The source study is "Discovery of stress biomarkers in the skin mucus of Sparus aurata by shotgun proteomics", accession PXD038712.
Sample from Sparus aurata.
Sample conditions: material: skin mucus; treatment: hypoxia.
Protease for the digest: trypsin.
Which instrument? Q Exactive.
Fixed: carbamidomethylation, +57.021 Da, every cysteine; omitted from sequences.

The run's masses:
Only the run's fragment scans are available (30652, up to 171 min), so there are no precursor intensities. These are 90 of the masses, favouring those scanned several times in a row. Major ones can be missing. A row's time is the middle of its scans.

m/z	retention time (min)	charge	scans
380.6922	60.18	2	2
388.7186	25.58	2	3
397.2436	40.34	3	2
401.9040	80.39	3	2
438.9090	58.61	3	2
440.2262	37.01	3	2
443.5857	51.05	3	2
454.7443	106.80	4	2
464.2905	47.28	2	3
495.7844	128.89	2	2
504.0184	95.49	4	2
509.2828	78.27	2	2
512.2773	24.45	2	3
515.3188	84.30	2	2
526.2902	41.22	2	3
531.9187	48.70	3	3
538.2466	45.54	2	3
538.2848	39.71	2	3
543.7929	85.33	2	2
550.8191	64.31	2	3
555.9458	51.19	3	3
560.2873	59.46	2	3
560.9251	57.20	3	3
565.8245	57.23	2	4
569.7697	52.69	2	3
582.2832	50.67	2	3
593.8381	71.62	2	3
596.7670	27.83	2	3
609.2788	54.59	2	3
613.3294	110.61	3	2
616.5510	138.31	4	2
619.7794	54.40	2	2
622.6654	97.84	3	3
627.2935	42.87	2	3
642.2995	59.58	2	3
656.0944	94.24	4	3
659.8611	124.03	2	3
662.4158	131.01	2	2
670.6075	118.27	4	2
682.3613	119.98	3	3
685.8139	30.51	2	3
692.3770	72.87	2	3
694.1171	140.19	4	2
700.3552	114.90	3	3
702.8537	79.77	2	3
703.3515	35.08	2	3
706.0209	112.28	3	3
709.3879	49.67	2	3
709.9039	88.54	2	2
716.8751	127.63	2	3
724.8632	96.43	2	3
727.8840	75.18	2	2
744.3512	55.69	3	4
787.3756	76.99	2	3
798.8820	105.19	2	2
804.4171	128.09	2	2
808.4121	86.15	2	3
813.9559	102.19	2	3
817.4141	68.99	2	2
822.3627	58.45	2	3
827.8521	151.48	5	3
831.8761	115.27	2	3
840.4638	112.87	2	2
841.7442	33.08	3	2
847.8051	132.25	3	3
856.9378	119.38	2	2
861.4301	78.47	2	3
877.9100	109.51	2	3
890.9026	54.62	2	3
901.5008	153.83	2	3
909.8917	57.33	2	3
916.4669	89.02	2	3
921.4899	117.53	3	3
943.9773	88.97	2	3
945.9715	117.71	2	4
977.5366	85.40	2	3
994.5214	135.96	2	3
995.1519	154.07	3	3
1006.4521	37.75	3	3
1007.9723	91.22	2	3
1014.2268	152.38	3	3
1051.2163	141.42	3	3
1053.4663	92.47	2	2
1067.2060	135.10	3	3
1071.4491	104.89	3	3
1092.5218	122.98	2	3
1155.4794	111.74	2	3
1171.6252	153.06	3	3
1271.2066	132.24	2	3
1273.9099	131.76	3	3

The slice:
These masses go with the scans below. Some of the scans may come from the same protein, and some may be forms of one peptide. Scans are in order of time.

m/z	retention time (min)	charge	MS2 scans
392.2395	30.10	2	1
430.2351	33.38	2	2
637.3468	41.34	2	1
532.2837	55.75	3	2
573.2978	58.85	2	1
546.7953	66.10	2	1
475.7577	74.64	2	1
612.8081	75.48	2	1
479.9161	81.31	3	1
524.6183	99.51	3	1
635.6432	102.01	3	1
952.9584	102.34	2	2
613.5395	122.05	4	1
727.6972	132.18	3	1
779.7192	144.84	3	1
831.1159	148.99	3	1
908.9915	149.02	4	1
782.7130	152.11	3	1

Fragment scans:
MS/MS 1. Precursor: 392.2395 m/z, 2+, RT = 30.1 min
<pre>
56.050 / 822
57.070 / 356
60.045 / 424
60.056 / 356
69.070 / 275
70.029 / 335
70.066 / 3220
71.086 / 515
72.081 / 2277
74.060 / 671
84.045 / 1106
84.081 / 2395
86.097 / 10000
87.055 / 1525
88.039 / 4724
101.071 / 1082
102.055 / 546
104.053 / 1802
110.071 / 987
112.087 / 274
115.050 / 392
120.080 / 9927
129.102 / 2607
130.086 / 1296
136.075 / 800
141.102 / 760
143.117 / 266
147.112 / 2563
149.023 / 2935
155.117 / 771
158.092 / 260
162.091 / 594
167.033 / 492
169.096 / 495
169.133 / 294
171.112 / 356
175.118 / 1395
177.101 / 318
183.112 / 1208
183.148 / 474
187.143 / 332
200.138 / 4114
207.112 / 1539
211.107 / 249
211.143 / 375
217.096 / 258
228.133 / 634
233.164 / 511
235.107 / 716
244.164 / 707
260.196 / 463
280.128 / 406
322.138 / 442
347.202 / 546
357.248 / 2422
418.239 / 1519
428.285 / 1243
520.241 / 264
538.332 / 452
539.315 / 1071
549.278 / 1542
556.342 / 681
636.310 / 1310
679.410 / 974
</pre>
Suggested sequence: NLQAPLK (prob. 99%)
Source protein: Plakophilin 1 (PKP1, A0A671YI06)
Labelled peaks:
<pre>
56.050 / 822 ?
57.070 / 356 ?
60.045 / 424 ?
60.056 / 356 ?
69.070 / 275 ?
70.029 / 335 ?
70.066 / 3220 Imm-P
71.086 / 515 ?
72.081 / 2277 ?
74.060 / 671 ?
84.045 / 1106 Imm-Q-17
84.081 / 2395 Imm-K-17
86.097 / 10000 Imm-L/I
87.055 / 1525 a1
88.039 / 4724 ?
101.071 / 1082 Imm-Q
102.055 / 546 ?
104.053 / 1802 ?
110.071 / 987 ?
112.087 / 274 ?
115.050 / 392 ?
120.080 / 9927 ?
129.102 / 2607 y1-18
130.086 / 1296 y1-17
136.075 / 800 ?
141.102 / 760 ?
143.117 / 266 ?
147.112 / 2563 y1
149.023 / 2935 ?
155.117 / 771 ?
158.092 / 260 ?
162.091 / 594 ?
167.033 / 492 ?
169.096 / 495 ?
169.133 / 294 ?
171.112 / 356 ?
175.118 / 1395 ?
177.101 / 318 ?
183.112 / 1208 ?
183.148 / 474 ?
187.143 / 332 ?
200.138 / 4114 a2
207.112 / 1539 ?
211.107 / 249 b2-17
211.143 / 375 ?
217.096 / 258 ?
228.133 / 634 b2
233.164 / 511 ?
235.107 / 716 ?
244.164 / 707 ?
260.196 / 463 y2
280.128 / 406 ?
322.138 / 442 ?
347.202 / 546 ?
357.248 / 2422 y3
418.239 / 1519 ?
428.285 / 1243 y4
520.241 / 264 ?
538.332 / 452 ?
539.315 / 1071 y5-17
549.278 / 1542 ?
556.342 / 681 y5
636.310 / 1310 ?
679.410 / 974 ?
</pre>

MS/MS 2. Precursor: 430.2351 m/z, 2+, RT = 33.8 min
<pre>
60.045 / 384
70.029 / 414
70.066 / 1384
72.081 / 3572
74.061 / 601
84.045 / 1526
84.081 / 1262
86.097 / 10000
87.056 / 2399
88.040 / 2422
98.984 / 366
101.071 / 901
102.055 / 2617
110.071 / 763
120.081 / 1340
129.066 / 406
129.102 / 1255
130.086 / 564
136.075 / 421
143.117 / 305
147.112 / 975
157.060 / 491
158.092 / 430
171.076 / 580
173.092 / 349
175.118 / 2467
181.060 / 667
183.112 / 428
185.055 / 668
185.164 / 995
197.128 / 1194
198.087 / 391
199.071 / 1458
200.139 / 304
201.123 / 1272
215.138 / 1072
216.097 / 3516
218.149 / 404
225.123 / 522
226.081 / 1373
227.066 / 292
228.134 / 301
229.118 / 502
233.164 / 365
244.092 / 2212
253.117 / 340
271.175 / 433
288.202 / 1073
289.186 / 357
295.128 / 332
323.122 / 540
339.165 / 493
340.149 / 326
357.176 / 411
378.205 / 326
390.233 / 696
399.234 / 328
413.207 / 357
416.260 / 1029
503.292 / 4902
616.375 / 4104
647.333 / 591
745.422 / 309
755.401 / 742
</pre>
Suggested sequence: NELSQLR (prob. 99%)
Source protein: Large ribosomal subunit protein uL29 (RPL35, A0A671U4S3)
Labelled peaks:
<pre>
60.045 / 384 Imm-S
70.029 / 414 ?
70.066 / 1384 ?
72.081 / 3572 ?
74.061 / 601 ?
84.045 / 1526 Imm-E-18
84.081 / 1262 ?
86.097 / 10000 Imm-L/I
87.056 / 2399 a1
88.040 / 2422 ?
98.984 / 366 ?
101.071 / 901 Imm-Q
102.055 / 2617 Imm-E
110.071 / 763 ?
120.081 / 1340 ?
129.066 / 406 ?
129.102 / 1255 ?
130.086 / 564 ?
136.075 / 421 ?
143.117 / 305 ?
147.112 / 975 ?
157.060 / 491 ?
158.092 / 430 y1-17
171.076 / 580 ?
173.092 / 349 ?
175.118 / 2467 y1
181.060 / 667 ?
183.112 / 428 int. LS-18
185.055 / 668 ?
185.164 / 995 ?
197.128 / 1194 ?
198.087 / 391 ?
199.071 / 1458 ?
200.139 / 304 ?
201.123 / 1272 int. LS
215.138 / 1072 ?
216.097 / 3516 a2
218.149 / 404 ?
225.123 / 522 ?
226.081 / 1373 b2-18
227.066 / 292 b2-17
228.134 / 301 ?
229.118 / 502 ?
233.164 / 365 ?
244.092 / 2212 b2
253.117 / 340 ?
271.175 / 433 y2-17
288.202 / 1073 y2
289.186 / 357 ?
295.128 / 332 ?
323.122 / 540 ?
339.165 / 493 b3-18
340.149 / 326 b3-17
357.176 / 411 b3
378.205 / 326 ?
390.233 / 696 ?
399.234 / 328 y3-17
413.207 / 357 ?
416.260 / 1029 y3
503.292 / 4902 y4
616.375 / 4104 y5
647.333 / 591 ?
745.422 / 309 y6
755.401 / 742 ?
</pre>

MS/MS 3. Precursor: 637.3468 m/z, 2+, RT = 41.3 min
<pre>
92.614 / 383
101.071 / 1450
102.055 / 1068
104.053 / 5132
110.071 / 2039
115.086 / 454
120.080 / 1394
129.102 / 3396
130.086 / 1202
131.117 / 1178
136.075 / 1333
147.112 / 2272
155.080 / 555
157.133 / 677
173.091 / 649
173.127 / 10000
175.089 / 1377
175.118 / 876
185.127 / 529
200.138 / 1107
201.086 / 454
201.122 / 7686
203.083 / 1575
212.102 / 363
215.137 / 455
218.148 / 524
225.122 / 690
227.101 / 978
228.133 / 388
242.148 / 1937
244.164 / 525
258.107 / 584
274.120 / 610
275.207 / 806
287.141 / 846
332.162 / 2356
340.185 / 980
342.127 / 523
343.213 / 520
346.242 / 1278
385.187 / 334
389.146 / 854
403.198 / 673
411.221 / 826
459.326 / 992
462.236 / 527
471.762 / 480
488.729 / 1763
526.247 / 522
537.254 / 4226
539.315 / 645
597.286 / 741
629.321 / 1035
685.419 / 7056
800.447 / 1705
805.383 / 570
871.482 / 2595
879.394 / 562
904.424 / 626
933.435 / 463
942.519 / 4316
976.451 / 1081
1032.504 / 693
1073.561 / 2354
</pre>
Suggested sequence: SLMAADPEIAKK (prob. 99%)
Source protein: Plakophilin 1 (PKP1, A0A671YI06)
Labelled peaks:
<pre>
92.614 / 383 ?
101.071 / 1450 ?
102.055 / 1068 Imm-E
104.053 / 5132 Imm-M
110.071 / 2039 ?
115.086 / 454 ?
120.080 / 1394 ?
129.102 / 3396 y1-18
130.086 / 1202 y1-17
131.117 / 1178 ?
136.075 / 1333 ?
147.112 / 2272 y1
155.080 / 555 ?
157.133 / 677 int. IA-28
173.091 / 649 ?
173.127 / 10000 a2
175.089 / 1377 int. MA-28
175.118 / 876 ?
185.127 / 529 int. IA
200.138 / 1107 int. AK
201.086 / 454 ?
201.122 / 7686 b2
203.083 / 1575 int. MA
212.102 / 363 ?
215.137 / 455 ?
218.148 / 524 ?
225.122 / 690 ?
227.101 / 978 int. PE
228.133 / 388 ?
242.148 / 1937 ?
244.164 / 525 ?
258.107 / 584 int. AAD
274.120 / 610 int. MAA
275.207 / 806 y2
287.141 / 846 ?
332.162 / 2356 b3
340.185 / 980 int. PEI
342.127 / 523 int. DPE
343.213 / 520 y6(2+)
346.242 / 1278 y3
385.187 / 334 b4-18
389.146 / 854 int. MAAD
403.198 / 673 b4
411.221 / 826 int. PEIA
459.326 / 992 y4
462.236 / 527 ?
471.762 / 480 y9(2+)
488.729 / 1763 ?
526.247 / 522 ?
537.254 / 4226 ?
539.315 / 645 int. PEIAK
597.286 / 741 ?
629.321 / 1035 ?
685.419 / 7056 y6
800.447 / 1705 y7
805.383 / 570 ?
871.482 / 2595 y8
879.394 / 562 ?
904.424 / 626 ?
933.435 / 463 ?
942.519 / 4316 y9
976.451 / 1081 ?
1032.504 / 693 ?
1073.561 / 2354 y10
</pre>

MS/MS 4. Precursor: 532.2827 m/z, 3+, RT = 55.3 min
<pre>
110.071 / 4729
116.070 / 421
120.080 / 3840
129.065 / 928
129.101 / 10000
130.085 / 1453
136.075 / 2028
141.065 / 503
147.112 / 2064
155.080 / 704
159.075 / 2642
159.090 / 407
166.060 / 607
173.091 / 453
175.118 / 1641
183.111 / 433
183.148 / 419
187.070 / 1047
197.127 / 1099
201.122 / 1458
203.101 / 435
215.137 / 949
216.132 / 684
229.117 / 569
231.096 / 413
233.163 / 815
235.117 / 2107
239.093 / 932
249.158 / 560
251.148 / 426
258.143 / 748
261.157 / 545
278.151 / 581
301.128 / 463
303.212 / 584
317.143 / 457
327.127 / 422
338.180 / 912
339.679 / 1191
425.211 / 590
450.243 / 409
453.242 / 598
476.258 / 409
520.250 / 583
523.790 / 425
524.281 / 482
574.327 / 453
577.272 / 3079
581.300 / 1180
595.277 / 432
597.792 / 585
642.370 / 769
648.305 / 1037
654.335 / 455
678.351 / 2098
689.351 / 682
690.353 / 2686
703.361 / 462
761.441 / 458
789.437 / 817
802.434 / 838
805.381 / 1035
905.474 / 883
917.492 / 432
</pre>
Suggested sequence: SKPHIQVDIGGGQMK (prob. 99%)
Source protein: Endoplasmic reticulum chaperone BIP (HSPA5, A0A671V0X6)
Labelled peaks:
<pre>
110.071 / 4729 Imm-H
116.070 / 421 ?
120.080 / 3840 ?
129.065 / 928 ?
129.101 / 10000 y1-18
130.085 / 1453 y1-17
136.075 / 2028 ?
141.065 / 503 ?
147.112 / 2064 y1
155.080 / 704 ?
159.075 / 2642 ?
159.090 / 407 ?
166.060 / 607 ?
173.091 / 453 ?
175.118 / 1641 ?
183.111 / 433 ?
183.148 / 419 ?
187.070 / 1047 ?
197.127 / 1099 ?
201.122 / 1458 ?
203.101 / 435 ?
215.137 / 949 ?
216.132 / 684 b2
229.117 / 569 ?
231.096 / 413 ?
233.163 / 815 ?
235.117 / 2107 ?
239.093 / 932 ?
249.158 / 560 ?
251.148 / 426 ?
258.143 / 748 ?
261.157 / 545 ?
278.151 / 581 y2
301.128 / 463 ?
303.212 / 584 ?
317.143 / 457 ?
327.127 / 422 ?
338.180 / 912 ?
339.679 / 1191 ?
425.211 / 590 ?
450.243 / 409 b4
453.242 / 598 b8(2+)
476.258 / 409 int. PHIQ
520.250 / 583 y5
523.790 / 425 ?
524.281 / 482 ?
574.327 / 453 ?
577.272 / 3079 y6
581.300 / 1180 ?
595.277 / 432 ?
597.792 / 585 ?
642.370 / 769 ?
648.305 / 1037 ?
654.335 / 455 ?
678.351 / 2098 ?
689.351 / 682 ?
690.353 / 2686 y7
703.361 / 462 ?
761.441 / 458 ?
789.437 / 817 ?
802.434 / 838 ?
805.381 / 1035 y8
905.474 / 883 b8
917.492 / 432 ?
</pre>

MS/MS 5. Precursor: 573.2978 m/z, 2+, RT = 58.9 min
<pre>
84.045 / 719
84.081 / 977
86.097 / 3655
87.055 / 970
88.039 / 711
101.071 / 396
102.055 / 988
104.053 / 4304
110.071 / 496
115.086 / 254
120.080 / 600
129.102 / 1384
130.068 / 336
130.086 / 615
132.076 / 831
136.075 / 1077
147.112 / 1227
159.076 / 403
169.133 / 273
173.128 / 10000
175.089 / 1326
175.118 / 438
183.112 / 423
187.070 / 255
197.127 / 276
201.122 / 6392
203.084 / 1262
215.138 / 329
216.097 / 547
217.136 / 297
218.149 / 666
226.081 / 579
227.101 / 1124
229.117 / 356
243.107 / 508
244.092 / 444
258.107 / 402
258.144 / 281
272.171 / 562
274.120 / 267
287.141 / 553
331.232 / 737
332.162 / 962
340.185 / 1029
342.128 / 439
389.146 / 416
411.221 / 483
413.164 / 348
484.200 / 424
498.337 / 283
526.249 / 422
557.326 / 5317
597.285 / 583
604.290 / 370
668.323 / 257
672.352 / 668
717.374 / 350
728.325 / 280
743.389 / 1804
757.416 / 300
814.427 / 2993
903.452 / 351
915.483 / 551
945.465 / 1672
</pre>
Relative to scan 3, the neutral mass is about 128.10 Da lighter. Shared peaks include that scan's b2, b3 and y1. Shifted by that mass: that scan's y3 to 218.149 (y2 here), y4 to 331.232 (y3 here), y6 to 557.326 (y5 here), y7 to 672.352 (y6 here), y8 to 743.389 (y7 here).
Suggested sequence: SLMAADPEIAK (prob. 99%)
Source protein: Plakophilin 1 (PKP1, A0A671YI06)
Labelled peaks:
<pre>
84.045 / 719 Imm-E-18
84.081 / 977 Imm-K-17
86.097 / 3655 Imm-L/I
87.055 / 970 ?
88.039 / 711 Imm-D
101.071 / 396 ?
102.055 / 988 Imm-E
104.053 / 4304 Imm-M
110.071 / 496 ?
115.086 / 254 ?
120.080 / 600 ?
129.102 / 1384 y1-18
130.068 / 336 ?
130.086 / 615 y1-17
132.076 / 831 ?
136.075 / 1077 ?
147.112 / 1227 y1
159.076 / 403 int. AD-28
169.133 / 273 ?
173.128 / 10000 a2
175.089 / 1326 int. MA-28
175.118 / 438 ?
183.112 / 423 b2-18
187.070 / 255 int. AD
197.127 / 276 ?
201.122 / 6392 b2
203.084 / 1262 int. MA
215.138 / 329 ?
216.097 / 547 ?
217.136 / 297 ?
218.149 / 666 y2
226.081 / 579 ?
227.101 / 1124 int. PE
229.117 / 356 ?
243.107 / 508 ?
244.092 / 444 ?
258.107 / 402 int. AAD
258.144 / 281 ?
272.171 / 562 ?
274.120 / 267 int. MAA
287.141 / 553 ?
331.232 / 737 y3
332.162 / 962 b3
340.185 / 1029 int. PEI
342.128 / 439 int. DPE
389.146 / 416 int. MAAD
411.221 / 483 int. PEIA
413.164 / 348 int. ADPE
484.200 / 424 ?
498.337 / 283 ?
526.249 / 422 ?
557.326 / 5317 y5
597.285 / 583 ?
604.290 / 370 ?
668.323 / 257 ?
672.352 / 668 y6
717.374 / 350 ?
728.325 / 280 ?
743.389 / 1804 y7
757.416 / 300 ?
814.427 / 2993 y8
903.452 / 351 ?
915.483 / 551 ?
945.465 / 1672 y9
</pre>

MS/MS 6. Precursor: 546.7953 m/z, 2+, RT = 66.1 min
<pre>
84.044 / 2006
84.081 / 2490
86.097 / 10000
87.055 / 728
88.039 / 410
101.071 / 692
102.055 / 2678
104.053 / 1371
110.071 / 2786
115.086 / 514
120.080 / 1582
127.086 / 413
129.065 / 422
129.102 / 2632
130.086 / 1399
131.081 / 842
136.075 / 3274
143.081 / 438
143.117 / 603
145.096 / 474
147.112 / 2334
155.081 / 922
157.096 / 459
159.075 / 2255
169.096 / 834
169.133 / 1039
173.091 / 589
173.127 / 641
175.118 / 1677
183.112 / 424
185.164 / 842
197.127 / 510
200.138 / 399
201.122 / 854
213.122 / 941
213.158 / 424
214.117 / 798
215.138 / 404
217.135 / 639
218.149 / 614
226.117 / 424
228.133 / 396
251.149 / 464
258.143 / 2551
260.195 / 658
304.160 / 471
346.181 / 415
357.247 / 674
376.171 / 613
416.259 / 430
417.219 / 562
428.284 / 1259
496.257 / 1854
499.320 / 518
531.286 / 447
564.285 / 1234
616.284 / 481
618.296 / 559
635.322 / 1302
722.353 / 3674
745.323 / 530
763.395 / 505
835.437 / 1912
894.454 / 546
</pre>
Suggested sequence: SAVLSAFANGR (prob. 99%)
Source protein: Actin-like protein 6A (ACTL6A, A0A671Z003)
Labelled peaks:
<pre>
84.044 / 2006 ?
84.081 / 2490 ?
86.097 / 10000 Imm-L/I
87.055 / 728 Imm-N
88.039 / 410 ?
101.071 / 692 ?
102.055 / 2678 ?
104.053 / 1371 ?
110.071 / 2786 ?
115.086 / 514 ?
120.080 / 1582 Imm-F
127.086 / 413 ?
129.065 / 422 ?
129.102 / 2632 ?
130.086 / 1399 ?
131.081 / 842 a2
136.075 / 3274 ?
143.081 / 438 ?
143.117 / 603 ?
145.096 / 474 ?
147.112 / 2334 ?
155.081 / 922 ?
157.096 / 459 ?
159.075 / 2255 b2
169.096 / 834 ?
169.133 / 1039 ?
173.091 / 589 ?
173.127 / 641 ?
175.118 / 1677 y1
183.112 / 424 ?
185.164 / 842 ?
197.127 / 510 ?
200.138 / 399 ?
201.122 / 854 ?
213.122 / 941 ?
213.158 / 424 ?
214.117 / 798 ?
215.138 / 404 ?
217.135 / 639 ?
218.149 / 614 ?
226.117 / 424 ?
228.133 / 396 ?
251.149 / 464 ?
258.143 / 2551 b3
260.195 / 658 ?
304.160 / 471 ?
346.181 / 415 y3
357.247 / 674 ?
376.171 / 613 ?
416.259 / 430 ?
417.219 / 562 y4
428.284 / 1259 ?
496.257 / 1854 ?
499.320 / 518 ?
531.286 / 447 ?
564.285 / 1234 y5
616.284 / 481 ?
618.296 / 559 y6-17
635.322 / 1302 y6
722.353 / 3674 y7
745.323 / 530 ?
763.395 / 505 ?
835.437 / 1912 y8
894.454 / 546 ?
</pre>

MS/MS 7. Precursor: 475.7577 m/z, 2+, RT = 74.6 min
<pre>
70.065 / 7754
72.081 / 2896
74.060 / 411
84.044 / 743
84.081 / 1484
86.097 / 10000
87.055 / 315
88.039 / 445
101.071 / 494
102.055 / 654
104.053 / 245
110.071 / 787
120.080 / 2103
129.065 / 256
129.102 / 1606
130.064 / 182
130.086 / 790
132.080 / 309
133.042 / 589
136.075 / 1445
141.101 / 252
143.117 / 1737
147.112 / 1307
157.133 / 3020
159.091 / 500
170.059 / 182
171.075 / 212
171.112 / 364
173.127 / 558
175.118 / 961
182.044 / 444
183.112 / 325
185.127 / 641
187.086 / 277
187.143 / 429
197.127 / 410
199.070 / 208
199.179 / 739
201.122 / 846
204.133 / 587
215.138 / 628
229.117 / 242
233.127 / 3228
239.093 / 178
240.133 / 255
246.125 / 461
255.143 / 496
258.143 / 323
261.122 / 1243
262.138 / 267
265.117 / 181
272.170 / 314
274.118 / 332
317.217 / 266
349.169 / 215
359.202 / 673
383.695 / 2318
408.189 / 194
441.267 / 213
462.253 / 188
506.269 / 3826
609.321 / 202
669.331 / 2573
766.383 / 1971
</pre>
Suggested sequence: ALPYFSPR (prob. 99%)
Source protein: Trafficking protein particle complex subunit (TRAPPC1, A0A671V1H1)
Labelled peaks:
<pre>
70.065 / 7754 Imm-P
72.081 / 2896 ?
74.060 / 411 ?
84.044 / 743 ?
84.081 / 1484 ?
86.097 / 10000 Imm-L/I
87.055 / 315 ?
88.039 / 445 ?
101.071 / 494 ?
102.055 / 654 ?
104.053 / 245 ?
110.071 / 787 ?
120.080 / 2103 Imm-F
129.065 / 256 ?
129.102 / 1606 ?
130.064 / 182 ?
130.086 / 790 ?
132.080 / 309 ?
133.042 / 589 ?
136.075 / 1445 Imm-Y
141.101 / 252 ?
143.117 / 1737 ?
147.112 / 1307 ?
157.133 / 3020 a2
159.091 / 500 ?
170.059 / 182 ?
171.075 / 212 ?
171.112 / 364 ?
173.127 / 558 ?
175.118 / 961 y1
182.044 / 444 ?
183.112 / 325 ?
185.127 / 641 b2
187.086 / 277 ?
187.143 / 429 ?
197.127 / 410 ?
199.070 / 208 ?
199.179 / 739 ?
201.122 / 846 ?
204.133 / 587 ?
215.138 / 628 ?
229.117 / 242 ?
233.127 / 3228 int. PY-28
239.093 / 178 ?
240.133 / 255 ?
246.125 / 461 ?
255.143 / 496 y2-17
258.143 / 323 ?
261.122 / 1243 int. PY
262.138 / 267 ?
265.117 / 181 ?
272.170 / 314 y2
274.118 / 332 ?
317.217 / 266 ?
349.169 / 215 ?
359.202 / 673 y3
383.695 / 2318 y6(2+)
408.189 / 194 int. PYF
441.267 / 213 ?
462.253 / 188 ?
506.269 / 3826 y4
609.321 / 202 ?
669.331 / 2573 y5
766.383 / 1971 y6
</pre>

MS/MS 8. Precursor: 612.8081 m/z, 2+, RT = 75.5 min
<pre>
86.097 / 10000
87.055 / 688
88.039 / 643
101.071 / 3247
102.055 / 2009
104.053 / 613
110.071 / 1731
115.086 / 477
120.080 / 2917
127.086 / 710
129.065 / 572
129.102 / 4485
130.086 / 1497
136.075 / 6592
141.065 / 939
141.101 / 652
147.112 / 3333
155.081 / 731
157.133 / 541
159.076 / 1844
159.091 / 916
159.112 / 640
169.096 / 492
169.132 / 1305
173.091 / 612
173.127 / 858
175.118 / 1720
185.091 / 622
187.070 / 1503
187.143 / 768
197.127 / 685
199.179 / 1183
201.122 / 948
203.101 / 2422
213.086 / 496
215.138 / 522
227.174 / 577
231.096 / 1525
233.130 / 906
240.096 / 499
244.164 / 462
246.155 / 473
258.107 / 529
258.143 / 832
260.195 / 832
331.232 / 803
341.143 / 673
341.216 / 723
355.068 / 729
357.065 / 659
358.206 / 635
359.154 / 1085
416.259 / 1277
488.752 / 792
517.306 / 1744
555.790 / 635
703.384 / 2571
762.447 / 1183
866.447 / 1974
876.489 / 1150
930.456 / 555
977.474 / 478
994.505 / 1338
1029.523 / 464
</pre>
Suggested sequence: TEQYWTGLAR (prob. 90%)
Source protein: Kelch domain containing 4 (KLHDC4, A0A671UUZ0)
Labelled peaks:
<pre>
86.097 / 10000 Imm-L/I
87.055 / 688 ?
88.039 / 643 ?
101.071 / 3247 Imm-Q
102.055 / 2009 Imm-E
104.053 / 613 ?
110.071 / 1731 ?
115.086 / 477 ?
120.080 / 2917 ?
127.086 / 710 ?
129.065 / 572 ?
129.102 / 4485 ?
130.086 / 1497 ?
136.075 / 6592 Imm-Y
141.065 / 939 int. TG-18
141.101 / 652 ?
147.112 / 3333 ?
155.081 / 731 ?
157.133 / 541 ?
159.076 / 1844 int. TG
159.091 / 916 Imm-W
159.112 / 640 ?
169.096 / 492 ?
169.132 / 1305 ?
173.091 / 612 ?
173.127 / 858 ?
175.118 / 1720 y1
185.091 / 622 ?
187.070 / 1503 ?
187.143 / 768 ?
197.127 / 685 ?
199.179 / 1183 ?
201.122 / 948 ?
203.101 / 2422 a2
213.086 / 496 b2-18
215.138 / 522 ?
227.174 / 577 ?
231.096 / 1525 b2
233.130 / 906 ?
240.096 / 499 int. EQ-18
244.164 / 462 ?
246.155 / 473 y2
258.107 / 529 int. EQ
258.143 / 832 ?
260.195 / 832 ?
331.232 / 803 ?
341.143 / 673 b3-18
341.216 / 723 ?
355.068 / 729 ?
357.065 / 659 ?
358.206 / 635 ?
359.154 / 1085 b3
416.259 / 1277 y4
488.752 / 792 y8-18(2+)
517.306 / 1744 y5
555.790 / 635 ?
703.384 / 2571 y6
762.447 / 1183 ?
866.447 / 1974 y7
876.489 / 1150 ?
930.456 / 555 ?
977.474 / 478 y8-17
994.505 / 1338 y8
1029.523 / 464 ?
</pre>

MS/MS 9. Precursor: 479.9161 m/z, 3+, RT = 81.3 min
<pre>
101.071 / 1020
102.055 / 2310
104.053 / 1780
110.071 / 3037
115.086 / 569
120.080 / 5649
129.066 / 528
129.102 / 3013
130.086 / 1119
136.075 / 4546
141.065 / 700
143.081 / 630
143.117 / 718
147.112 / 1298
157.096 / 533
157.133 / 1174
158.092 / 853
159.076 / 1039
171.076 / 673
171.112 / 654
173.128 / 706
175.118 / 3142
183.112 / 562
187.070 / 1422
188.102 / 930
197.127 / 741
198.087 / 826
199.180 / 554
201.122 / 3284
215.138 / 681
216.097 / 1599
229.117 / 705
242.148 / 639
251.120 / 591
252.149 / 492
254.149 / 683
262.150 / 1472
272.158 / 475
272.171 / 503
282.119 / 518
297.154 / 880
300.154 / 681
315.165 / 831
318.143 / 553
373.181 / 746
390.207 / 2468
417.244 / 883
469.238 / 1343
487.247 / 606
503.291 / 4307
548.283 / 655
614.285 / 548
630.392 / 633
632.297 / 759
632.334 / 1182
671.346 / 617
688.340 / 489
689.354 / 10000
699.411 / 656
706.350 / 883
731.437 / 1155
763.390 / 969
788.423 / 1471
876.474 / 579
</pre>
Suggested sequence: NTVATYVGELQSR (prob. 99%)
Source protein: Apolipoprotein Eb (apoeb, A0A2R2UKZ3)
Labelled peaks:
<pre>
101.071 / 1020 Imm-Q
102.055 / 2310 Imm-E
104.053 / 1780 ?
110.071 / 3037 ?
115.086 / 569 ?
120.080 / 5649 ?
129.066 / 528 ?
129.102 / 3013 int. VG-28
130.086 / 1119 ?
136.075 / 4546 Imm-Y
141.065 / 700 ?
143.081 / 630 ?
143.117 / 718 int. VA-28
147.112 / 1298 ?
157.096 / 533 int. VG
157.133 / 1174 ?
158.092 / 853 y1-17
159.076 / 1039 int. GE-28
171.076 / 673 ?
171.112 / 654 int. VA
173.128 / 706 int. TV-28
175.118 / 3142 y1
183.112 / 562 int. TV-18
187.070 / 1422 int. GE
188.102 / 930 a2
197.127 / 741 ?
198.087 / 826 b2-18
199.180 / 554 ?
201.122 / 3284 int. TV
215.138 / 681 ?
216.097 / 1599 b2
229.117 / 705 ?
242.148 / 639 int. LQ
251.120 / 591 ?
252.149 / 492 y4(2+)
254.149 / 683 int. TVA-18
262.150 / 1472 y2
272.158 / 475 int. TVA
272.171 / 503 ?
282.119 / 518 ?
297.154 / 880 b3-18
300.154 / 681 int. GEL
315.165 / 831 b3
318.143 / 553 ?
373.181 / 746 y3-17
390.207 / 2468 y3
417.244 / 883 ?
469.238 / 1343 b5-18
487.247 / 606 b5
503.291 / 4307 y4
548.283 / 655 ?
614.285 / 548 ?
630.392 / 633 ?
632.297 / 759 b6-18
632.334 / 1182 y5
671.346 / 617 y6-18
688.340 / 489 ?
689.354 / 10000 y6
699.411 / 656 ?
706.350 / 883 ?
731.437 / 1155 ?
763.390 / 969 ?
788.423 / 1471 y7
876.474 / 579 ?
</pre>

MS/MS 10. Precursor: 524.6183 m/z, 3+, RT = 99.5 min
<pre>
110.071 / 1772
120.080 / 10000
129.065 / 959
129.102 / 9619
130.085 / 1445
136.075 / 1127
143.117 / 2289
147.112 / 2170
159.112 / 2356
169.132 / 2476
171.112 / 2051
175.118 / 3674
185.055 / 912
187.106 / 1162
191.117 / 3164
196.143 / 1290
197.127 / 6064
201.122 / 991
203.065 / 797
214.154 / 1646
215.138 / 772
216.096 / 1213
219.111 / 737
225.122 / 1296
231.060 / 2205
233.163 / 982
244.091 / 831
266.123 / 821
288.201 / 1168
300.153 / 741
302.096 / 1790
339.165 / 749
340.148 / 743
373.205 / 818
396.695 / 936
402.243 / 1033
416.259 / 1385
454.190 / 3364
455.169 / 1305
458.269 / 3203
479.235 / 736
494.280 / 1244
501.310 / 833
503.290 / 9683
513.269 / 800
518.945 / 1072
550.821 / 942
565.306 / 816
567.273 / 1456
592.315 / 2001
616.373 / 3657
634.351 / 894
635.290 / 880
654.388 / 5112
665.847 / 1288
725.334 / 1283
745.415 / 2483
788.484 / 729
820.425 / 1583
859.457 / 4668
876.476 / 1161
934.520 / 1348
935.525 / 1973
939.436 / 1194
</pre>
Compared with scan 2, this peptide measures about 712.38 Da heavier. Shared peaks include that scan's y1, y2, y3, y4, y5 and y6.
Suggested sequence: QLDDLKNELSQLR (prob. 99%)
Source protein: Large ribosomal subunit protein uL29 (RPL35, A0A671U4S3)
Labelled peaks:
<pre>
110.071 / 1772 ?
120.080 / 10000 ?
129.065 / 959 ?
129.102 / 9619 ?
130.085 / 1445 ?
136.075 / 1127 ?
143.117 / 2289 ?
147.112 / 2170 ?
159.112 / 2356 ?
169.132 / 2476 ?
171.112 / 2051 ?
175.118 / 3674 y1
185.055 / 912 ?
187.106 / 1162 ?
191.117 / 3164 ?
196.143 / 1290 ?
197.127 / 6064 ?
201.122 / 991 ?
203.065 / 797 ?
214.154 / 1646 a2
215.138 / 772 ?
216.096 / 1213 ?
219.111 / 737 ?
225.122 / 1296 b2-17
231.060 / 2205 ?
233.163 / 982 ?
244.091 / 831 ?
266.123 / 821 ?
288.201 / 1168 y2
300.153 / 741 ?
302.096 / 1790 ?
339.165 / 749 b3-18
340.148 / 743 b3-17
373.205 / 818 ?
396.695 / 936 ?
402.243 / 1033 ?
416.259 / 1385 y3
454.190 / 3364 b4-18
455.169 / 1305 b4-17
458.269 / 3203 ?
479.235 / 736 ?
494.280 / 1244 y8(2+)
501.310 / 833 ?
503.290 / 9683 y4
513.269 / 800 ?
518.945 / 1072 ?
550.821 / 942 y9(2+)
565.306 / 816 ?
567.273 / 1456 b5-18
592.315 / 2001 ?
616.373 / 3657 y5
634.351 / 894 ?
635.290 / 880 ?
654.388 / 5112 ?
665.847 / 1288 y11(2+)
725.334 / 1283 ?
745.415 / 2483 y6
788.484 / 729 ?
820.425 / 1583 ?
859.457 / 4668 y7
876.476 / 1161 ?
934.520 / 1348 ?
935.525 / 1973 ?
939.436 / 1194 b8-17
</pre>

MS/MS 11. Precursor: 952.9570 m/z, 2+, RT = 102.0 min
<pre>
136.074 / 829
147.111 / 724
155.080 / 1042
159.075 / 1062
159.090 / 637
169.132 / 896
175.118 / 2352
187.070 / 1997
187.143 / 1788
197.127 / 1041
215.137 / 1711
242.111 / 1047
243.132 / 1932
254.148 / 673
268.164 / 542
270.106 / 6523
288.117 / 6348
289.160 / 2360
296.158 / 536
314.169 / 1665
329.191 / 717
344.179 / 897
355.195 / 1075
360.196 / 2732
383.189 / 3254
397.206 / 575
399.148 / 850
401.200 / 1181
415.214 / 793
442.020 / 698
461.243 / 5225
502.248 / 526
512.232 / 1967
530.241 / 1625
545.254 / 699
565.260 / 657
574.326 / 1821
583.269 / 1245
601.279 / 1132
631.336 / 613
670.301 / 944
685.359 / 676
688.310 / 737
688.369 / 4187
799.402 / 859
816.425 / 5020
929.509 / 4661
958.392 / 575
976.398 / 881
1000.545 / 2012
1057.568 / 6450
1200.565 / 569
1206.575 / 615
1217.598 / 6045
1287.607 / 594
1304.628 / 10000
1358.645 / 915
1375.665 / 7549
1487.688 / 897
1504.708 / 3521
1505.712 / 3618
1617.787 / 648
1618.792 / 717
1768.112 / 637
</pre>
Suggested sequence: DATLEASCGALQNLTANR (prob. 99%)
Source protein: Plakophilin 1 (PKP1, A0A671YI06)
Labelled peaks:
<pre>
136.074 / 829 ?
147.111 / 724 ?
155.080 / 1042 ?
159.075 / 1062 a2
159.090 / 637 ?
169.132 / 896 ?
175.118 / 2352 y1
187.070 / 1997 b2
187.143 / 1788 int. TL-28
197.127 / 1041 int. TL-18
215.137 / 1711 int. TL
242.111 / 1047 ?
243.132 / 1932 int. LE
254.148 / 673 ?
268.164 / 542 ?
270.106 / 6523 b3-18
288.117 / 6348 b3
289.160 / 2360 y2
296.158 / 536 int. LEA-18
314.169 / 1665 int. LEA
329.191 / 717 ?
344.179 / 897 int. TLE
355.195 / 1075 ?
360.196 / 2732 y3
383.189 / 3254 b4-18
397.206 / 575 ?
399.148 / 850 ?
401.200 / 1181 b4
415.214 / 793 int. ATLE
442.020 / 698 ?
461.243 / 5225 y4
502.248 / 526 a5
512.232 / 1967 b5-18
530.241 / 1625 b5
545.254 / 699 ?
565.260 / 657 ?
574.326 / 1821 y5
583.269 / 1245 b6-18
601.279 / 1132 b6
631.336 / 613 ?
670.301 / 944 b7-18
685.359 / 676 ?
688.310 / 737 b7
688.369 / 4187 y6
799.402 / 859 y7-17
816.425 / 5020 y7
929.509 / 4661 y8
958.392 / 575 b10-18
976.398 / 881 b10
1000.545 / 2012 y9
1057.568 / 6450 y10
1200.565 / 569 y11-17
1206.575 / 615 ?
1217.598 / 6045 y11
1287.607 / 594 y12-17
1304.628 / 10000 y12
1358.645 / 915 y13-17
1375.665 / 7549 y13
1487.688 / 897 y14-17
1504.708 / 3521 y14
1505.712 / 3618 y14 13C
1617.787 / 648 y15
1618.792 / 717 y15 13C
1768.112 / 637 ?
</pre>

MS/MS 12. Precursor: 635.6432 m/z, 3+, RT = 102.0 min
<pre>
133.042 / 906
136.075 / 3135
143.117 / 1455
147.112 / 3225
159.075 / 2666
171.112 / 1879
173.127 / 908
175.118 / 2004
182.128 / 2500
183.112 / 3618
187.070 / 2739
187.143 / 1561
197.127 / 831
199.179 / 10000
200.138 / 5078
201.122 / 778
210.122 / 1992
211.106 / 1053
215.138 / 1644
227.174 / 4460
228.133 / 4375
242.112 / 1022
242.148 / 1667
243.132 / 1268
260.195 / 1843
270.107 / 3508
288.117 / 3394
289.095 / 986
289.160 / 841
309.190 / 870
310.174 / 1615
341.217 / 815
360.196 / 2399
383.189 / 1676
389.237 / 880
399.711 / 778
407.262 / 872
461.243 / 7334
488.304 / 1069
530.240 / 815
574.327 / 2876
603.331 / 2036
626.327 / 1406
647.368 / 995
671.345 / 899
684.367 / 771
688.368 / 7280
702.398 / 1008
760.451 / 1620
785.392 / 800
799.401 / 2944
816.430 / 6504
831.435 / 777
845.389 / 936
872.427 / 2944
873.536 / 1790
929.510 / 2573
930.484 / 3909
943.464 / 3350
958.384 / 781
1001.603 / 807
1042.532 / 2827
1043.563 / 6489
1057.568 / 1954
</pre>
The same neutral mass as scan 11, at another charge and at about the same time. The peaks in common include that scan's y2, y3, y4, y5, y6, y7, y8 and y10.
Suggested sequence: DATLEASCGALQNLTANR (prob. 99%)
Source protein: Plakophilin 1 (PKP1, A0A671YI06)
Labelled peaks:
<pre>
133.042 / 906 Imm-C(cam)
136.075 / 3135 ?
143.117 / 1455 ?
147.112 / 3225 ?
159.075 / 2666 a2
171.112 / 1879 ?
173.127 / 908 ?
175.118 / 2004 y1
182.128 / 2500 ?
183.112 / 3618 ?
187.070 / 2739 b2
187.143 / 1561 ?
197.127 / 831 ?
199.179 / 10000 ?
200.138 / 5078 ?
201.122 / 778 ?
210.122 / 1992 ?
211.106 / 1053 ?
215.138 / 1644 ?
227.174 / 4460 ?
228.133 / 4375 ?
242.112 / 1022 ?
242.148 / 1667 int. GAL
243.132 / 1268 ?
260.195 / 1843 ?
270.107 / 3508 b3-18
288.117 / 3394 b3
289.095 / 986 int. CGA
289.160 / 841 y2
309.190 / 870 ?
310.174 / 1615 ?
341.217 / 815 ?
360.196 / 2399 y3
383.189 / 1676 b4-18
389.237 / 880 ?
399.711 / 778 y7-18(2+)
407.262 / 872 ?
461.243 / 7334 y4
488.304 / 1069 ?
530.240 / 815 b5
574.327 / 2876 y5
603.331 / 2036 ?
626.327 / 1406 ?
647.368 / 995 ?
671.345 / 899 y6-17
684.367 / 771 ?
688.368 / 7280 y6
702.398 / 1008 ?
760.451 / 1620 ?
785.392 / 800 ?
799.401 / 2944 y7-17
816.430 / 6504 y7
831.435 / 777 ?
845.389 / 936 ?
872.427 / 2944 ?
873.536 / 1790 ?
929.510 / 2573 y8
930.484 / 3909 ?
943.464 / 3350 ?
958.384 / 781 b10-18
1001.603 / 807 ?
1042.532 / 2827 ?
1043.563 / 6489 ?
1057.568 / 1954 y10
</pre>
Probable second peptide in the scan: LILNNVDVELK (2+, m/z 635.37): y1 147.112, b2 227.174, y2 260.195, y3 389.237, y4 488.304, y5 603.331, y6 702.398, y8 930.484, y9 1043.563

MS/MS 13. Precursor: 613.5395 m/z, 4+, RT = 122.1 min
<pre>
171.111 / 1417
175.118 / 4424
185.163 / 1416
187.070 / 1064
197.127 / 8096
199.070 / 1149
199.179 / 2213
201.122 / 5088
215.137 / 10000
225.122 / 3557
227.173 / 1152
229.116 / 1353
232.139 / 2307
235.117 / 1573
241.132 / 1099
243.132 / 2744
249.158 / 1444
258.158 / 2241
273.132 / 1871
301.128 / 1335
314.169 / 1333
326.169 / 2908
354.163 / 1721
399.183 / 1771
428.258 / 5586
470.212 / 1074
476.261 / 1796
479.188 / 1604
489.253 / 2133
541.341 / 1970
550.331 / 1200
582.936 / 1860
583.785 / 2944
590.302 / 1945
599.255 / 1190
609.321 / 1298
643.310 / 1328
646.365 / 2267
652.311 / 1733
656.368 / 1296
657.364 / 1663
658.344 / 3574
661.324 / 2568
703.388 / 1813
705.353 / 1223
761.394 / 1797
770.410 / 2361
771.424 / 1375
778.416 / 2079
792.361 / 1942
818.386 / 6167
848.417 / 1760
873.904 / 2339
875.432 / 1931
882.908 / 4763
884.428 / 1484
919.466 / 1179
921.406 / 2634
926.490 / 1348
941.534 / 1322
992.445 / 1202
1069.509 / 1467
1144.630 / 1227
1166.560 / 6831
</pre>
Suggested sequence: ELESDIEGFQHPGHGDLTGWAR (prob. 99%)
Source protein: Uracil-DNA glycosylase (UNG, A0A671XGT1)
Labelled peaks:
<pre>
171.111 / 1417 ?
175.118 / 4424 y1
185.163 / 1416 ?
187.070 / 1064 ?
197.127 / 8096 ?
199.070 / 1149 ?
199.179 / 2213 ?
201.122 / 5088 ?
215.137 / 10000 a2
225.122 / 3557 b2-18
227.173 / 1152 ?
229.116 / 1353 ?
232.139 / 2307 ?
235.117 / 1573 ?
241.132 / 1099 ?
243.132 / 2744 b2
249.158 / 1444 ?
258.158 / 2241 ?
273.132 / 1871 ?
301.128 / 1335 ?
314.169 / 1333 ?
326.169 / 2908 ?
354.163 / 1721 b3-18
399.183 / 1771 ?
428.258 / 5586 ?
470.212 / 1074 int. GFQH
476.261 / 1796 ?
479.188 / 1604 ?
489.253 / 2133 y4
541.341 / 1970 ?
550.331 / 1200 ?
582.936 / 1860 ?
583.785 / 2944 y11(2+)
590.302 / 1945 y5
599.255 / 1190 ?
609.321 / 1298 ?
643.310 / 1328 y12-18(2+)
646.365 / 2267 ?
652.311 / 1733 y12(2+)
656.368 / 1296 ?
657.364 / 1663 ?
658.344 / 3574 ?
661.324 / 2568 ?
703.388 / 1813 y6
705.353 / 1223 ?
761.394 / 1797 ?
770.410 / 2361 ?
771.424 / 1375 ?
778.416 / 2079 ?
792.361 / 1942 ?
818.386 / 6167 y15(2+)
848.417 / 1760 ?
873.904 / 2339 y16-18(2+)
875.432 / 1931 y8
882.908 / 4763 y16(2+)
884.428 / 1484 ?
919.466 / 1179 ?
921.406 / 2634 ?
926.490 / 1348 ?
941.534 / 1322 ?
992.445 / 1202 ?
1069.509 / 1467 y10
1144.630 / 1227 ?
1166.560 / 6831 y11
</pre>

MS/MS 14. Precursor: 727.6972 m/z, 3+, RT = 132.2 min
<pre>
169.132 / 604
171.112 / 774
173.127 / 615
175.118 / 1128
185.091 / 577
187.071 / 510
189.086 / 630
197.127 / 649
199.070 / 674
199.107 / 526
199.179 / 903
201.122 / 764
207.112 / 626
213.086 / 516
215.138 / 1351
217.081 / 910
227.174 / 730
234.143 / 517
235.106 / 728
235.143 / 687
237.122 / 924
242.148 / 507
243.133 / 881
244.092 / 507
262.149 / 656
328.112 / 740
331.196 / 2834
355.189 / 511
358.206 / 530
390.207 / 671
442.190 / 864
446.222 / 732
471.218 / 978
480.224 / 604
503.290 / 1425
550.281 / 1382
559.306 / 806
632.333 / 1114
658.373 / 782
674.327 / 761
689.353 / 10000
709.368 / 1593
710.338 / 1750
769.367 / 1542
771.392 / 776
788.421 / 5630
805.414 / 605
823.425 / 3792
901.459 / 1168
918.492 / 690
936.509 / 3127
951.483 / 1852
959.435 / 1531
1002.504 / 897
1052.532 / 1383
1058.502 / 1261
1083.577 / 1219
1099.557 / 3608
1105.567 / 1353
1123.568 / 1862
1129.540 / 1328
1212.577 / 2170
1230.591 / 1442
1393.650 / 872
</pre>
Relative to scan 9, the neutral mass is about 743.34 Da heavier. Shared peaks include that scan's y1, y2, y3, y4, y5, y6 and y7. Moved by the same mass: that scan's b2 to 959.435 (b8 here), b3 to 1058.502 (b9 here), b5 to 1230.591 (b11 here).
Suggested sequence: DTEEIRNTVATYVGELQSR (prob. 99%)
Source protein: Apolipoprotein Eb (apoeb, A0A2R2UKZ3)
Labelled peaks:
<pre>
169.132 / 604 ?
171.112 / 774 int. VA
173.127 / 615 int. TV-28
175.118 / 1128 y1
185.091 / 577 ?
187.071 / 510 int. GE
189.086 / 630 a2
197.127 / 649 ?
199.070 / 674 b2-18
199.107 / 526 ?
199.179 / 903 ?
201.122 / 764 int. TV
207.112 / 626 ?
213.086 / 516 ?
215.138 / 1351 int. EI-28
217.081 / 910 b2
227.174 / 730 ?
234.143 / 517 ?
235.106 / 728 ?
235.143 / 687 ?
237.122 / 924 ?
242.148 / 507 int. LQ
243.133 / 881 int. EI
244.092 / 507 ?
262.149 / 656 y2
328.112 / 740 b3-18
331.196 / 2834 ?
355.189 / 511 ?
358.206 / 530 ?
390.207 / 671 y3
442.190 / 864 ?
446.222 / 732 ?
471.218 / 978 b8-18(2+)
480.224 / 604 b8(2+)
503.290 / 1425 y4
550.281 / 1382 ?
559.306 / 806 ?
632.333 / 1114 y5
658.373 / 782 ?
674.327 / 761 ?
689.353 / 10000 y6
709.368 / 1593 ?
710.338 / 1750 ?
769.367 / 1542 ?
771.392 / 776 y7-17
788.421 / 5630 y7
805.414 / 605 ?
823.425 / 3792 ?
901.459 / 1168 ?
918.492 / 690 ?
936.509 / 3127 ?
951.483 / 1852 y8
959.435 / 1531 b8
1002.504 / 897 ?
1052.532 / 1383 y9
1058.502 / 1261 b9
1083.577 / 1219 ?
1099.557 / 3608 ?
1105.567 / 1353 y10-18
1123.568 / 1862 y10
1129.540 / 1328 b10
1212.577 / 2170 b11-18
1230.591 / 1442 b11
1393.650 / 872 b12
</pre>
Probable second peptide in the scan: TEAHTGLLLFPTNEVLDPSK (3+, m/z 728.05): y2 234.143, y3 331.196, y4 446.222, y5 559.306, y6 658.373, b7 710.338, b8 823.425, y8 901.459, b9 936.509, y9 1002.504, b10 1083.577, y10 1099.557

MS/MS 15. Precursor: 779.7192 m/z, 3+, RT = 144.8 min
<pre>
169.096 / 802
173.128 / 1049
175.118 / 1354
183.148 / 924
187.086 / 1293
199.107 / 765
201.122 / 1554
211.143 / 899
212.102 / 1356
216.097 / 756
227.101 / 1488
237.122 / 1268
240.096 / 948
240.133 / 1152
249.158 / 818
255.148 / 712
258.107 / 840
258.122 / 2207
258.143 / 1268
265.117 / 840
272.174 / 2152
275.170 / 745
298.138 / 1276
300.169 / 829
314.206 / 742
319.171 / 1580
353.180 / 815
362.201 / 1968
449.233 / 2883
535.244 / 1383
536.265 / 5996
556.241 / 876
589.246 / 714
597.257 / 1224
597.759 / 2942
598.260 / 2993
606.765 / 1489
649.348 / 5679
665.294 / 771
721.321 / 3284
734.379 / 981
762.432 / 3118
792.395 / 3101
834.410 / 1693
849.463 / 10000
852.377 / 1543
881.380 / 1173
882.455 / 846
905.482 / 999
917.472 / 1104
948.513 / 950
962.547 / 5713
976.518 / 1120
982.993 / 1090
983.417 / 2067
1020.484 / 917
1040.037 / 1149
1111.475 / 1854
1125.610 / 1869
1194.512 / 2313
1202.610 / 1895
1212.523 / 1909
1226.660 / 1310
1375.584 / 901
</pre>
Suggested sequence: WLCHPSAMQTYLSLLSSSQK (prob. 99%)
Source protein: Plakophilin 1 (PKP1, A0A671YI06)
Labelled peaks:
<pre>
169.096 / 802 ?
173.128 / 1049 int. LS-28
175.118 / 1354 ?
183.148 / 924 ?
187.086 / 1293 ?
199.107 / 765 ?
201.122 / 1554 int. LS
211.143 / 899 ?
212.102 / 1356 ?
216.097 / 756 int. SQ
227.101 / 1488 ?
237.122 / 1268 int. TY-28
240.096 / 948 ?
240.133 / 1152 ?
249.158 / 818 ?
255.148 / 712 ?
258.107 / 840 ?
258.122 / 2207 ?
258.143 / 1268 y2-17
265.117 / 840 int. TY
272.174 / 2152 a2
275.170 / 745 y2
298.138 / 1276 ?
300.169 / 829 b2
314.206 / 742 int. LSL
319.171 / 1580 ?
353.180 / 815 ?
362.201 / 1968 y3
449.233 / 2883 y4
535.244 / 1383 ?
536.265 / 5996 y5
556.241 / 876 b9(2+)
589.246 / 714 ?
597.257 / 1224 b4
597.759 / 2942 b10-18(2+)
598.260 / 2993 b10-18(2+) 13C
606.765 / 1489 b10(2+)
649.348 / 5679 y6
665.294 / 771 ?
721.321 / 3284 ?
734.379 / 981 y13-18(2+)
762.432 / 3118 y7
792.395 / 3101 ?
834.410 / 1693 ?
849.463 / 10000 y8
852.377 / 1543 b7
881.380 / 1173 ?
882.455 / 846 ?
905.482 / 999 ?
917.472 / 1104 ?
948.513 / 950 ?
962.547 / 5713 y9
976.518 / 1120 ?
982.993 / 1090 ?
983.417 / 2067 b8
1020.484 / 917 ?
1040.037 / 1149 ?
1111.475 / 1854 b9
1125.610 / 1869 y10
1194.512 / 2313 b10-18
1202.610 / 1895 ?
1212.523 / 1909 b10
1226.660 / 1310 y11
1375.584 / 901 b11
</pre>

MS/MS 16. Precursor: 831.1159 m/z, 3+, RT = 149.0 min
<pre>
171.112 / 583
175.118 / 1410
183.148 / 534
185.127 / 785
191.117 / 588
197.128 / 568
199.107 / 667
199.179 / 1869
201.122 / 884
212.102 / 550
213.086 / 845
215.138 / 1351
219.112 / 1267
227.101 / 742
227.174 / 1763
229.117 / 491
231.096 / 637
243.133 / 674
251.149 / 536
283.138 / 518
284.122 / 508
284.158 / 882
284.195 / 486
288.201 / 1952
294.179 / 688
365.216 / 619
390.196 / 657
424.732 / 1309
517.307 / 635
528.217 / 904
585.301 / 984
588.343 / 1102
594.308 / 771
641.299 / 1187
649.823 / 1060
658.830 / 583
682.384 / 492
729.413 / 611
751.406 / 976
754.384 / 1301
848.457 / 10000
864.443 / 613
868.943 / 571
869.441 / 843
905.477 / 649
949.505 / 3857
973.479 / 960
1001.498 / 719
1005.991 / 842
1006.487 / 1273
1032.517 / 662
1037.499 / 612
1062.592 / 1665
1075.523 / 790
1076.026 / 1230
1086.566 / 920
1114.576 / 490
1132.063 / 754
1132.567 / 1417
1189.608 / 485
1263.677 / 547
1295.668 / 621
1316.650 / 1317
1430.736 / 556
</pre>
Suggested sequence: TSLEGKIDELTELLTPYATQIR (prob. 95%)
Source protein: Apolipoprotein Eb (apoeb, A0A2R2UKZ3)
Labelled peaks:
<pre>
171.112 / 583 int. TP-28
175.118 / 1410 y1
183.148 / 534 ?
185.127 / 785 ?
191.117 / 588 ?
197.128 / 568 int. LT-18
199.107 / 667 int. TP
199.179 / 1869 int. LL-28
201.122 / 884 int. SL
212.102 / 550 ?
213.086 / 845 int. TE-18
215.138 / 1351 int. LT
219.112 / 1267 ?
227.101 / 742 ?
227.174 / 1763 int. LL
229.117 / 491 int. ID
231.096 / 637 int. TE
243.133 / 674 int. LE
251.149 / 536 ?
283.138 / 518 ?
284.122 / 508 ?
284.158 / 882 b3-18
284.195 / 486 ?
288.201 / 1952 y2
294.179 / 688 ?
365.216 / 619 ?
390.196 / 657 ?
424.732 / 1309 y7(2+)
517.307 / 635 y4
528.217 / 904 ?
585.301 / 984 b11-18(2+)
588.343 / 1102 y5
594.308 / 771 b11(2+)
641.299 / 1187 ?
649.823 / 1060 b12-18(2+)
658.830 / 583 b12(2+)
682.384 / 492 ?
729.413 / 611 b7
751.406 / 976 y6
754.384 / 1301 ?
848.457 / 10000 y7
864.443 / 613 ?
868.943 / 571 ?
869.441 / 843 ?
905.477 / 649 ?
949.505 / 3857 y8
973.479 / 960 b9
1001.498 / 719 ?
1005.991 / 842 ?
1006.487 / 1273 ?
1032.517 / 662 ?
1037.499 / 612 ?
1062.592 / 1665 y9
1075.523 / 790 ?
1076.026 / 1230 ?
1086.566 / 920 b10
1114.576 / 490 ?
1132.063 / 754 ?
1132.567 / 1417 ?
1189.608 / 485 ?
1263.677 / 547 ?
1295.668 / 621 ?
1316.650 / 1317 b12
1430.736 / 556 ?
</pre>

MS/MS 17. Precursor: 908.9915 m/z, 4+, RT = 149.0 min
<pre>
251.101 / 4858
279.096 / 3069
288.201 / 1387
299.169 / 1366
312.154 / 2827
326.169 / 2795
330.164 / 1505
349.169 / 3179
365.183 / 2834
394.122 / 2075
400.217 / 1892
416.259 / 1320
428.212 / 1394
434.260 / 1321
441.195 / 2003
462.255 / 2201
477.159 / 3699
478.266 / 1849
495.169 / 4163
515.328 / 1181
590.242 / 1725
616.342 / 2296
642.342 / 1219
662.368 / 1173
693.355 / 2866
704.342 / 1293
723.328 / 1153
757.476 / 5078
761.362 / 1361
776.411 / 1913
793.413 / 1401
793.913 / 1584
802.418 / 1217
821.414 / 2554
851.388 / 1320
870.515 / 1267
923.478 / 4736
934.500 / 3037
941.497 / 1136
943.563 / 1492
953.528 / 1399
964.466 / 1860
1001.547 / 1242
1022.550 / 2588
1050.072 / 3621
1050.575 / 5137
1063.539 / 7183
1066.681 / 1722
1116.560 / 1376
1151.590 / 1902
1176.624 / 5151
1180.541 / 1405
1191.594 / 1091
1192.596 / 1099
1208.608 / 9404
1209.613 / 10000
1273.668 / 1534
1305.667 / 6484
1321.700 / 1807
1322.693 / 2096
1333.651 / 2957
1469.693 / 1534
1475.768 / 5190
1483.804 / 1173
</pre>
Suggested sequence: ETVPEVDPNAQLLQPPPPINPLDTNWPLLTVSK (prob. 90%)
Source protein: Coatomer subunit alpha (COPA, A0A671W9R9)
Labelled peaks:
<pre>
251.101 / 4858 ?
279.096 / 3069 ?
288.201 / 1387 ?
299.169 / 1366 ?
312.154 / 2827 b3-18
326.169 / 2795 ?
330.164 / 1505 b3
349.169 / 3179 ?
365.183 / 2834 ?
394.122 / 2075 ?
400.217 / 1892 ?
416.259 / 1320 ?
428.212 / 1394 ?
434.260 / 1321 y4
441.195 / 2003 ?
462.255 / 2201 ?
477.159 / 3699 ?
478.266 / 1849 ?
495.169 / 4163 ?
515.328 / 1181 ?
590.242 / 1725 ?
616.342 / 2296 ?
642.342 / 1219 ?
662.368 / 1173 ?
693.355 / 2866 ?
704.342 / 1293 ?
723.328 / 1153 ?
757.476 / 5078 y7
761.362 / 1361 ?
776.411 / 1913 ?
793.413 / 1401 ?
793.913 / 1584 ?
802.418 / 1217 ?
821.414 / 2554 ?
851.388 / 1320 ?
870.515 / 1267 ?
923.478 / 4736 ?
934.500 / 3037 ?
941.497 / 1136 ?
943.563 / 1492 y8
953.528 / 1399 ?
964.466 / 1860 ?
1001.547 / 1242 y18(2+)
1022.550 / 2588 ?
1050.072 / 3621 y19(2+)
1050.575 / 5137 y19(2+) 13C
1063.539 / 7183 ?
1066.681 / 1722 ?
1116.560 / 1376 ?
1151.590 / 1902 ?
1176.624 / 5151 ?
1180.541 / 1405 b11
1191.594 / 1091 ?
1192.596 / 1099 ?
1208.608 / 9404 ?
1209.613 / 10000 ?
1273.668 / 1534 y11
1305.667 / 6484 ?
1321.700 / 1807 ?
1322.693 / 2096 ?
1333.651 / 2957 ?
1469.693 / 1534 ?
1475.768 / 5190 ?
1483.804 / 1173 y13
</pre>

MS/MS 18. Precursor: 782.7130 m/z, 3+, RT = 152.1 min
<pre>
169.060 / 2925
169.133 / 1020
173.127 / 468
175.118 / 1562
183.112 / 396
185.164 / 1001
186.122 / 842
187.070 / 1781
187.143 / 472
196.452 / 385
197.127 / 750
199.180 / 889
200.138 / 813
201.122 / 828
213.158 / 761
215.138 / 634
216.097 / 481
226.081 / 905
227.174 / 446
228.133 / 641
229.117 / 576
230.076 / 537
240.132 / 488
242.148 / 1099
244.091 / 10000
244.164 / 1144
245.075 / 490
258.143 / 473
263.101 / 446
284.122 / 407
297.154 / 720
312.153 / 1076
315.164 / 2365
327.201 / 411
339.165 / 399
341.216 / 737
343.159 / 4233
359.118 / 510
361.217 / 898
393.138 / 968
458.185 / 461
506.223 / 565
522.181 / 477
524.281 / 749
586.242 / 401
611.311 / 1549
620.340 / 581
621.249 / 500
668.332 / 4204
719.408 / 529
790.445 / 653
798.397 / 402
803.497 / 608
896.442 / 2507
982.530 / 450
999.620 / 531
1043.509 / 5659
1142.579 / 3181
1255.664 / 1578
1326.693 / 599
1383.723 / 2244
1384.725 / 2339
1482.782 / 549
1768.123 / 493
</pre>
Suggested sequence: [Acetyl]-SGGVYGGDEVGALVFDIGSYSVR (prob. 99%)
Source protein: Actin-like protein 6A (ACTL6A, A0A671Z003)
Labelled peaks:
<pre>
169.060 / 2925 b2-18
169.133 / 1020 ?
173.127 / 468 ?
175.118 / 1562 y1
183.112 / 396 ?
185.164 / 1001 int. LV-28
186.122 / 842 ?
187.070 / 1781 b2
187.143 / 472 ?
196.452 / 385 ?
197.127 / 750 ?
199.180 / 889 ?
200.138 / 813 ?
201.122 / 828 int. EV-28
213.158 / 761 int. LV
215.138 / 634 ?
216.097 / 481 a3
226.081 / 905 b3-18
227.174 / 446 ?
228.133 / 641 int. VGA
229.117 / 576 int. EV
230.076 / 537 int. GGD
240.132 / 488 int. IGS-18
242.148 / 1099 int. GAL
244.091 / 10000 b3
244.164 / 1144 ?
245.075 / 490 int. DE
258.143 / 473 int. IGS
263.101 / 446 int. FD
284.122 / 407 ?
297.154 / 720 y5-18(2+)
312.153 / 1076 ?
315.164 / 2365 a4
327.201 / 411 ?
339.165 / 399 ?
341.216 / 737 int. VGAL
343.159 / 4233 b4
359.118 / 510 int. GGDE
361.217 / 898 y3
393.138 / 968 int. YGGD
458.185 / 461 ?
506.223 / 565 b5
522.181 / 477 ?
524.281 / 749 y4
586.242 / 401 ?
611.311 / 1549 y5
620.340 / 581 ?
621.249 / 500 ?
668.332 / 4204 y6
719.408 / 529 ?
790.445 / 653 ?
798.397 / 402 ?
803.497 / 608 ?
896.442 / 2507 y8
982.530 / 450 ?
999.620 / 531 ?
1043.509 / 5659 y9
1142.579 / 3181 y10
1255.664 / 1578 y11
1326.693 / 599 y12
1383.723 / 2244 y13
1384.725 / 2339 y13 13C
1482.782 / 549 y14
1768.123 / 493 ?
</pre>

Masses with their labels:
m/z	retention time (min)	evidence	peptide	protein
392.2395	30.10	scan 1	NLQAPLK	PKP1
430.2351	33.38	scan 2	NELSQLR	RPL35
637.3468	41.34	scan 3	SLMAADPEIAKK	PKP1
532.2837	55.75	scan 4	SKPHIQVDIGGGQMK	HSPA5
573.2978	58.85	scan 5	SLMAADPEIAK	PKP1
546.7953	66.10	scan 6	SAVLSAFANGR	ACTL6A
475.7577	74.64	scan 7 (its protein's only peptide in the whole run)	ALPYFSPR	TRAPPC1 (rests on one peptide)
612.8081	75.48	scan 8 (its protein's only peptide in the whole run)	TEQYWTGLAR	KLHDC4 (rests on one peptide)
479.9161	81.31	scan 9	NTVATYVGELQSR	apoeb
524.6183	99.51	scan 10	QLDDLKNELSQLR	RPL35
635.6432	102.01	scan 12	DATLEASCGALQNLTANR	PKP1
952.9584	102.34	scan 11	DATLEASCGALQNLTANR	PKP1
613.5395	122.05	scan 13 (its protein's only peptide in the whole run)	ELESDIEGFQHPGHGDLTGWAR	UNG (rests on one peptide)
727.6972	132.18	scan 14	DTEEIRNTVATYVGELQSR	apoeb
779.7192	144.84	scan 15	WLCHPSAMQTYLSLLSSSQK	PKP1
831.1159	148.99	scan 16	TSLEGKIDELTELLTPYATQIR	apoeb
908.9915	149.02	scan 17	ETVPEVDPNAQLLQPPPPINPLDTNWPLLTVSK	COPA
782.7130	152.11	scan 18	[Acetyl]-SGGVYGGDEVGALVFDIGSYSVR	ACTL6A

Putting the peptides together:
- Scans 1, 3, 5, 11, 12 and 15: 5 peptides of Plakophilin 1 (PKP1, A0A671YI06). These scans cover residues 523-560, 647-658 and 696-702 of its 727 residues.
- Scans 2 and 10: 2 peptides of Large ribosomal subunit protein uL29 (RPL35, A0A671U4S3). These scans cover residues 20-32 of its 123 residues.
- Scans 6 and 18: 2 peptides of Actin-like protein 6A (ACTL6A, A0A671Z003). These scans cover residues 2-24 and 154-164 of its 429 residues.
- Scans 9, 14 and 16: 3 peptides of Apolipoprotein Eb (apoeb, A0A2R2UKZ3). These scans cover residues 156-174 and 239-260 of its 276 residues.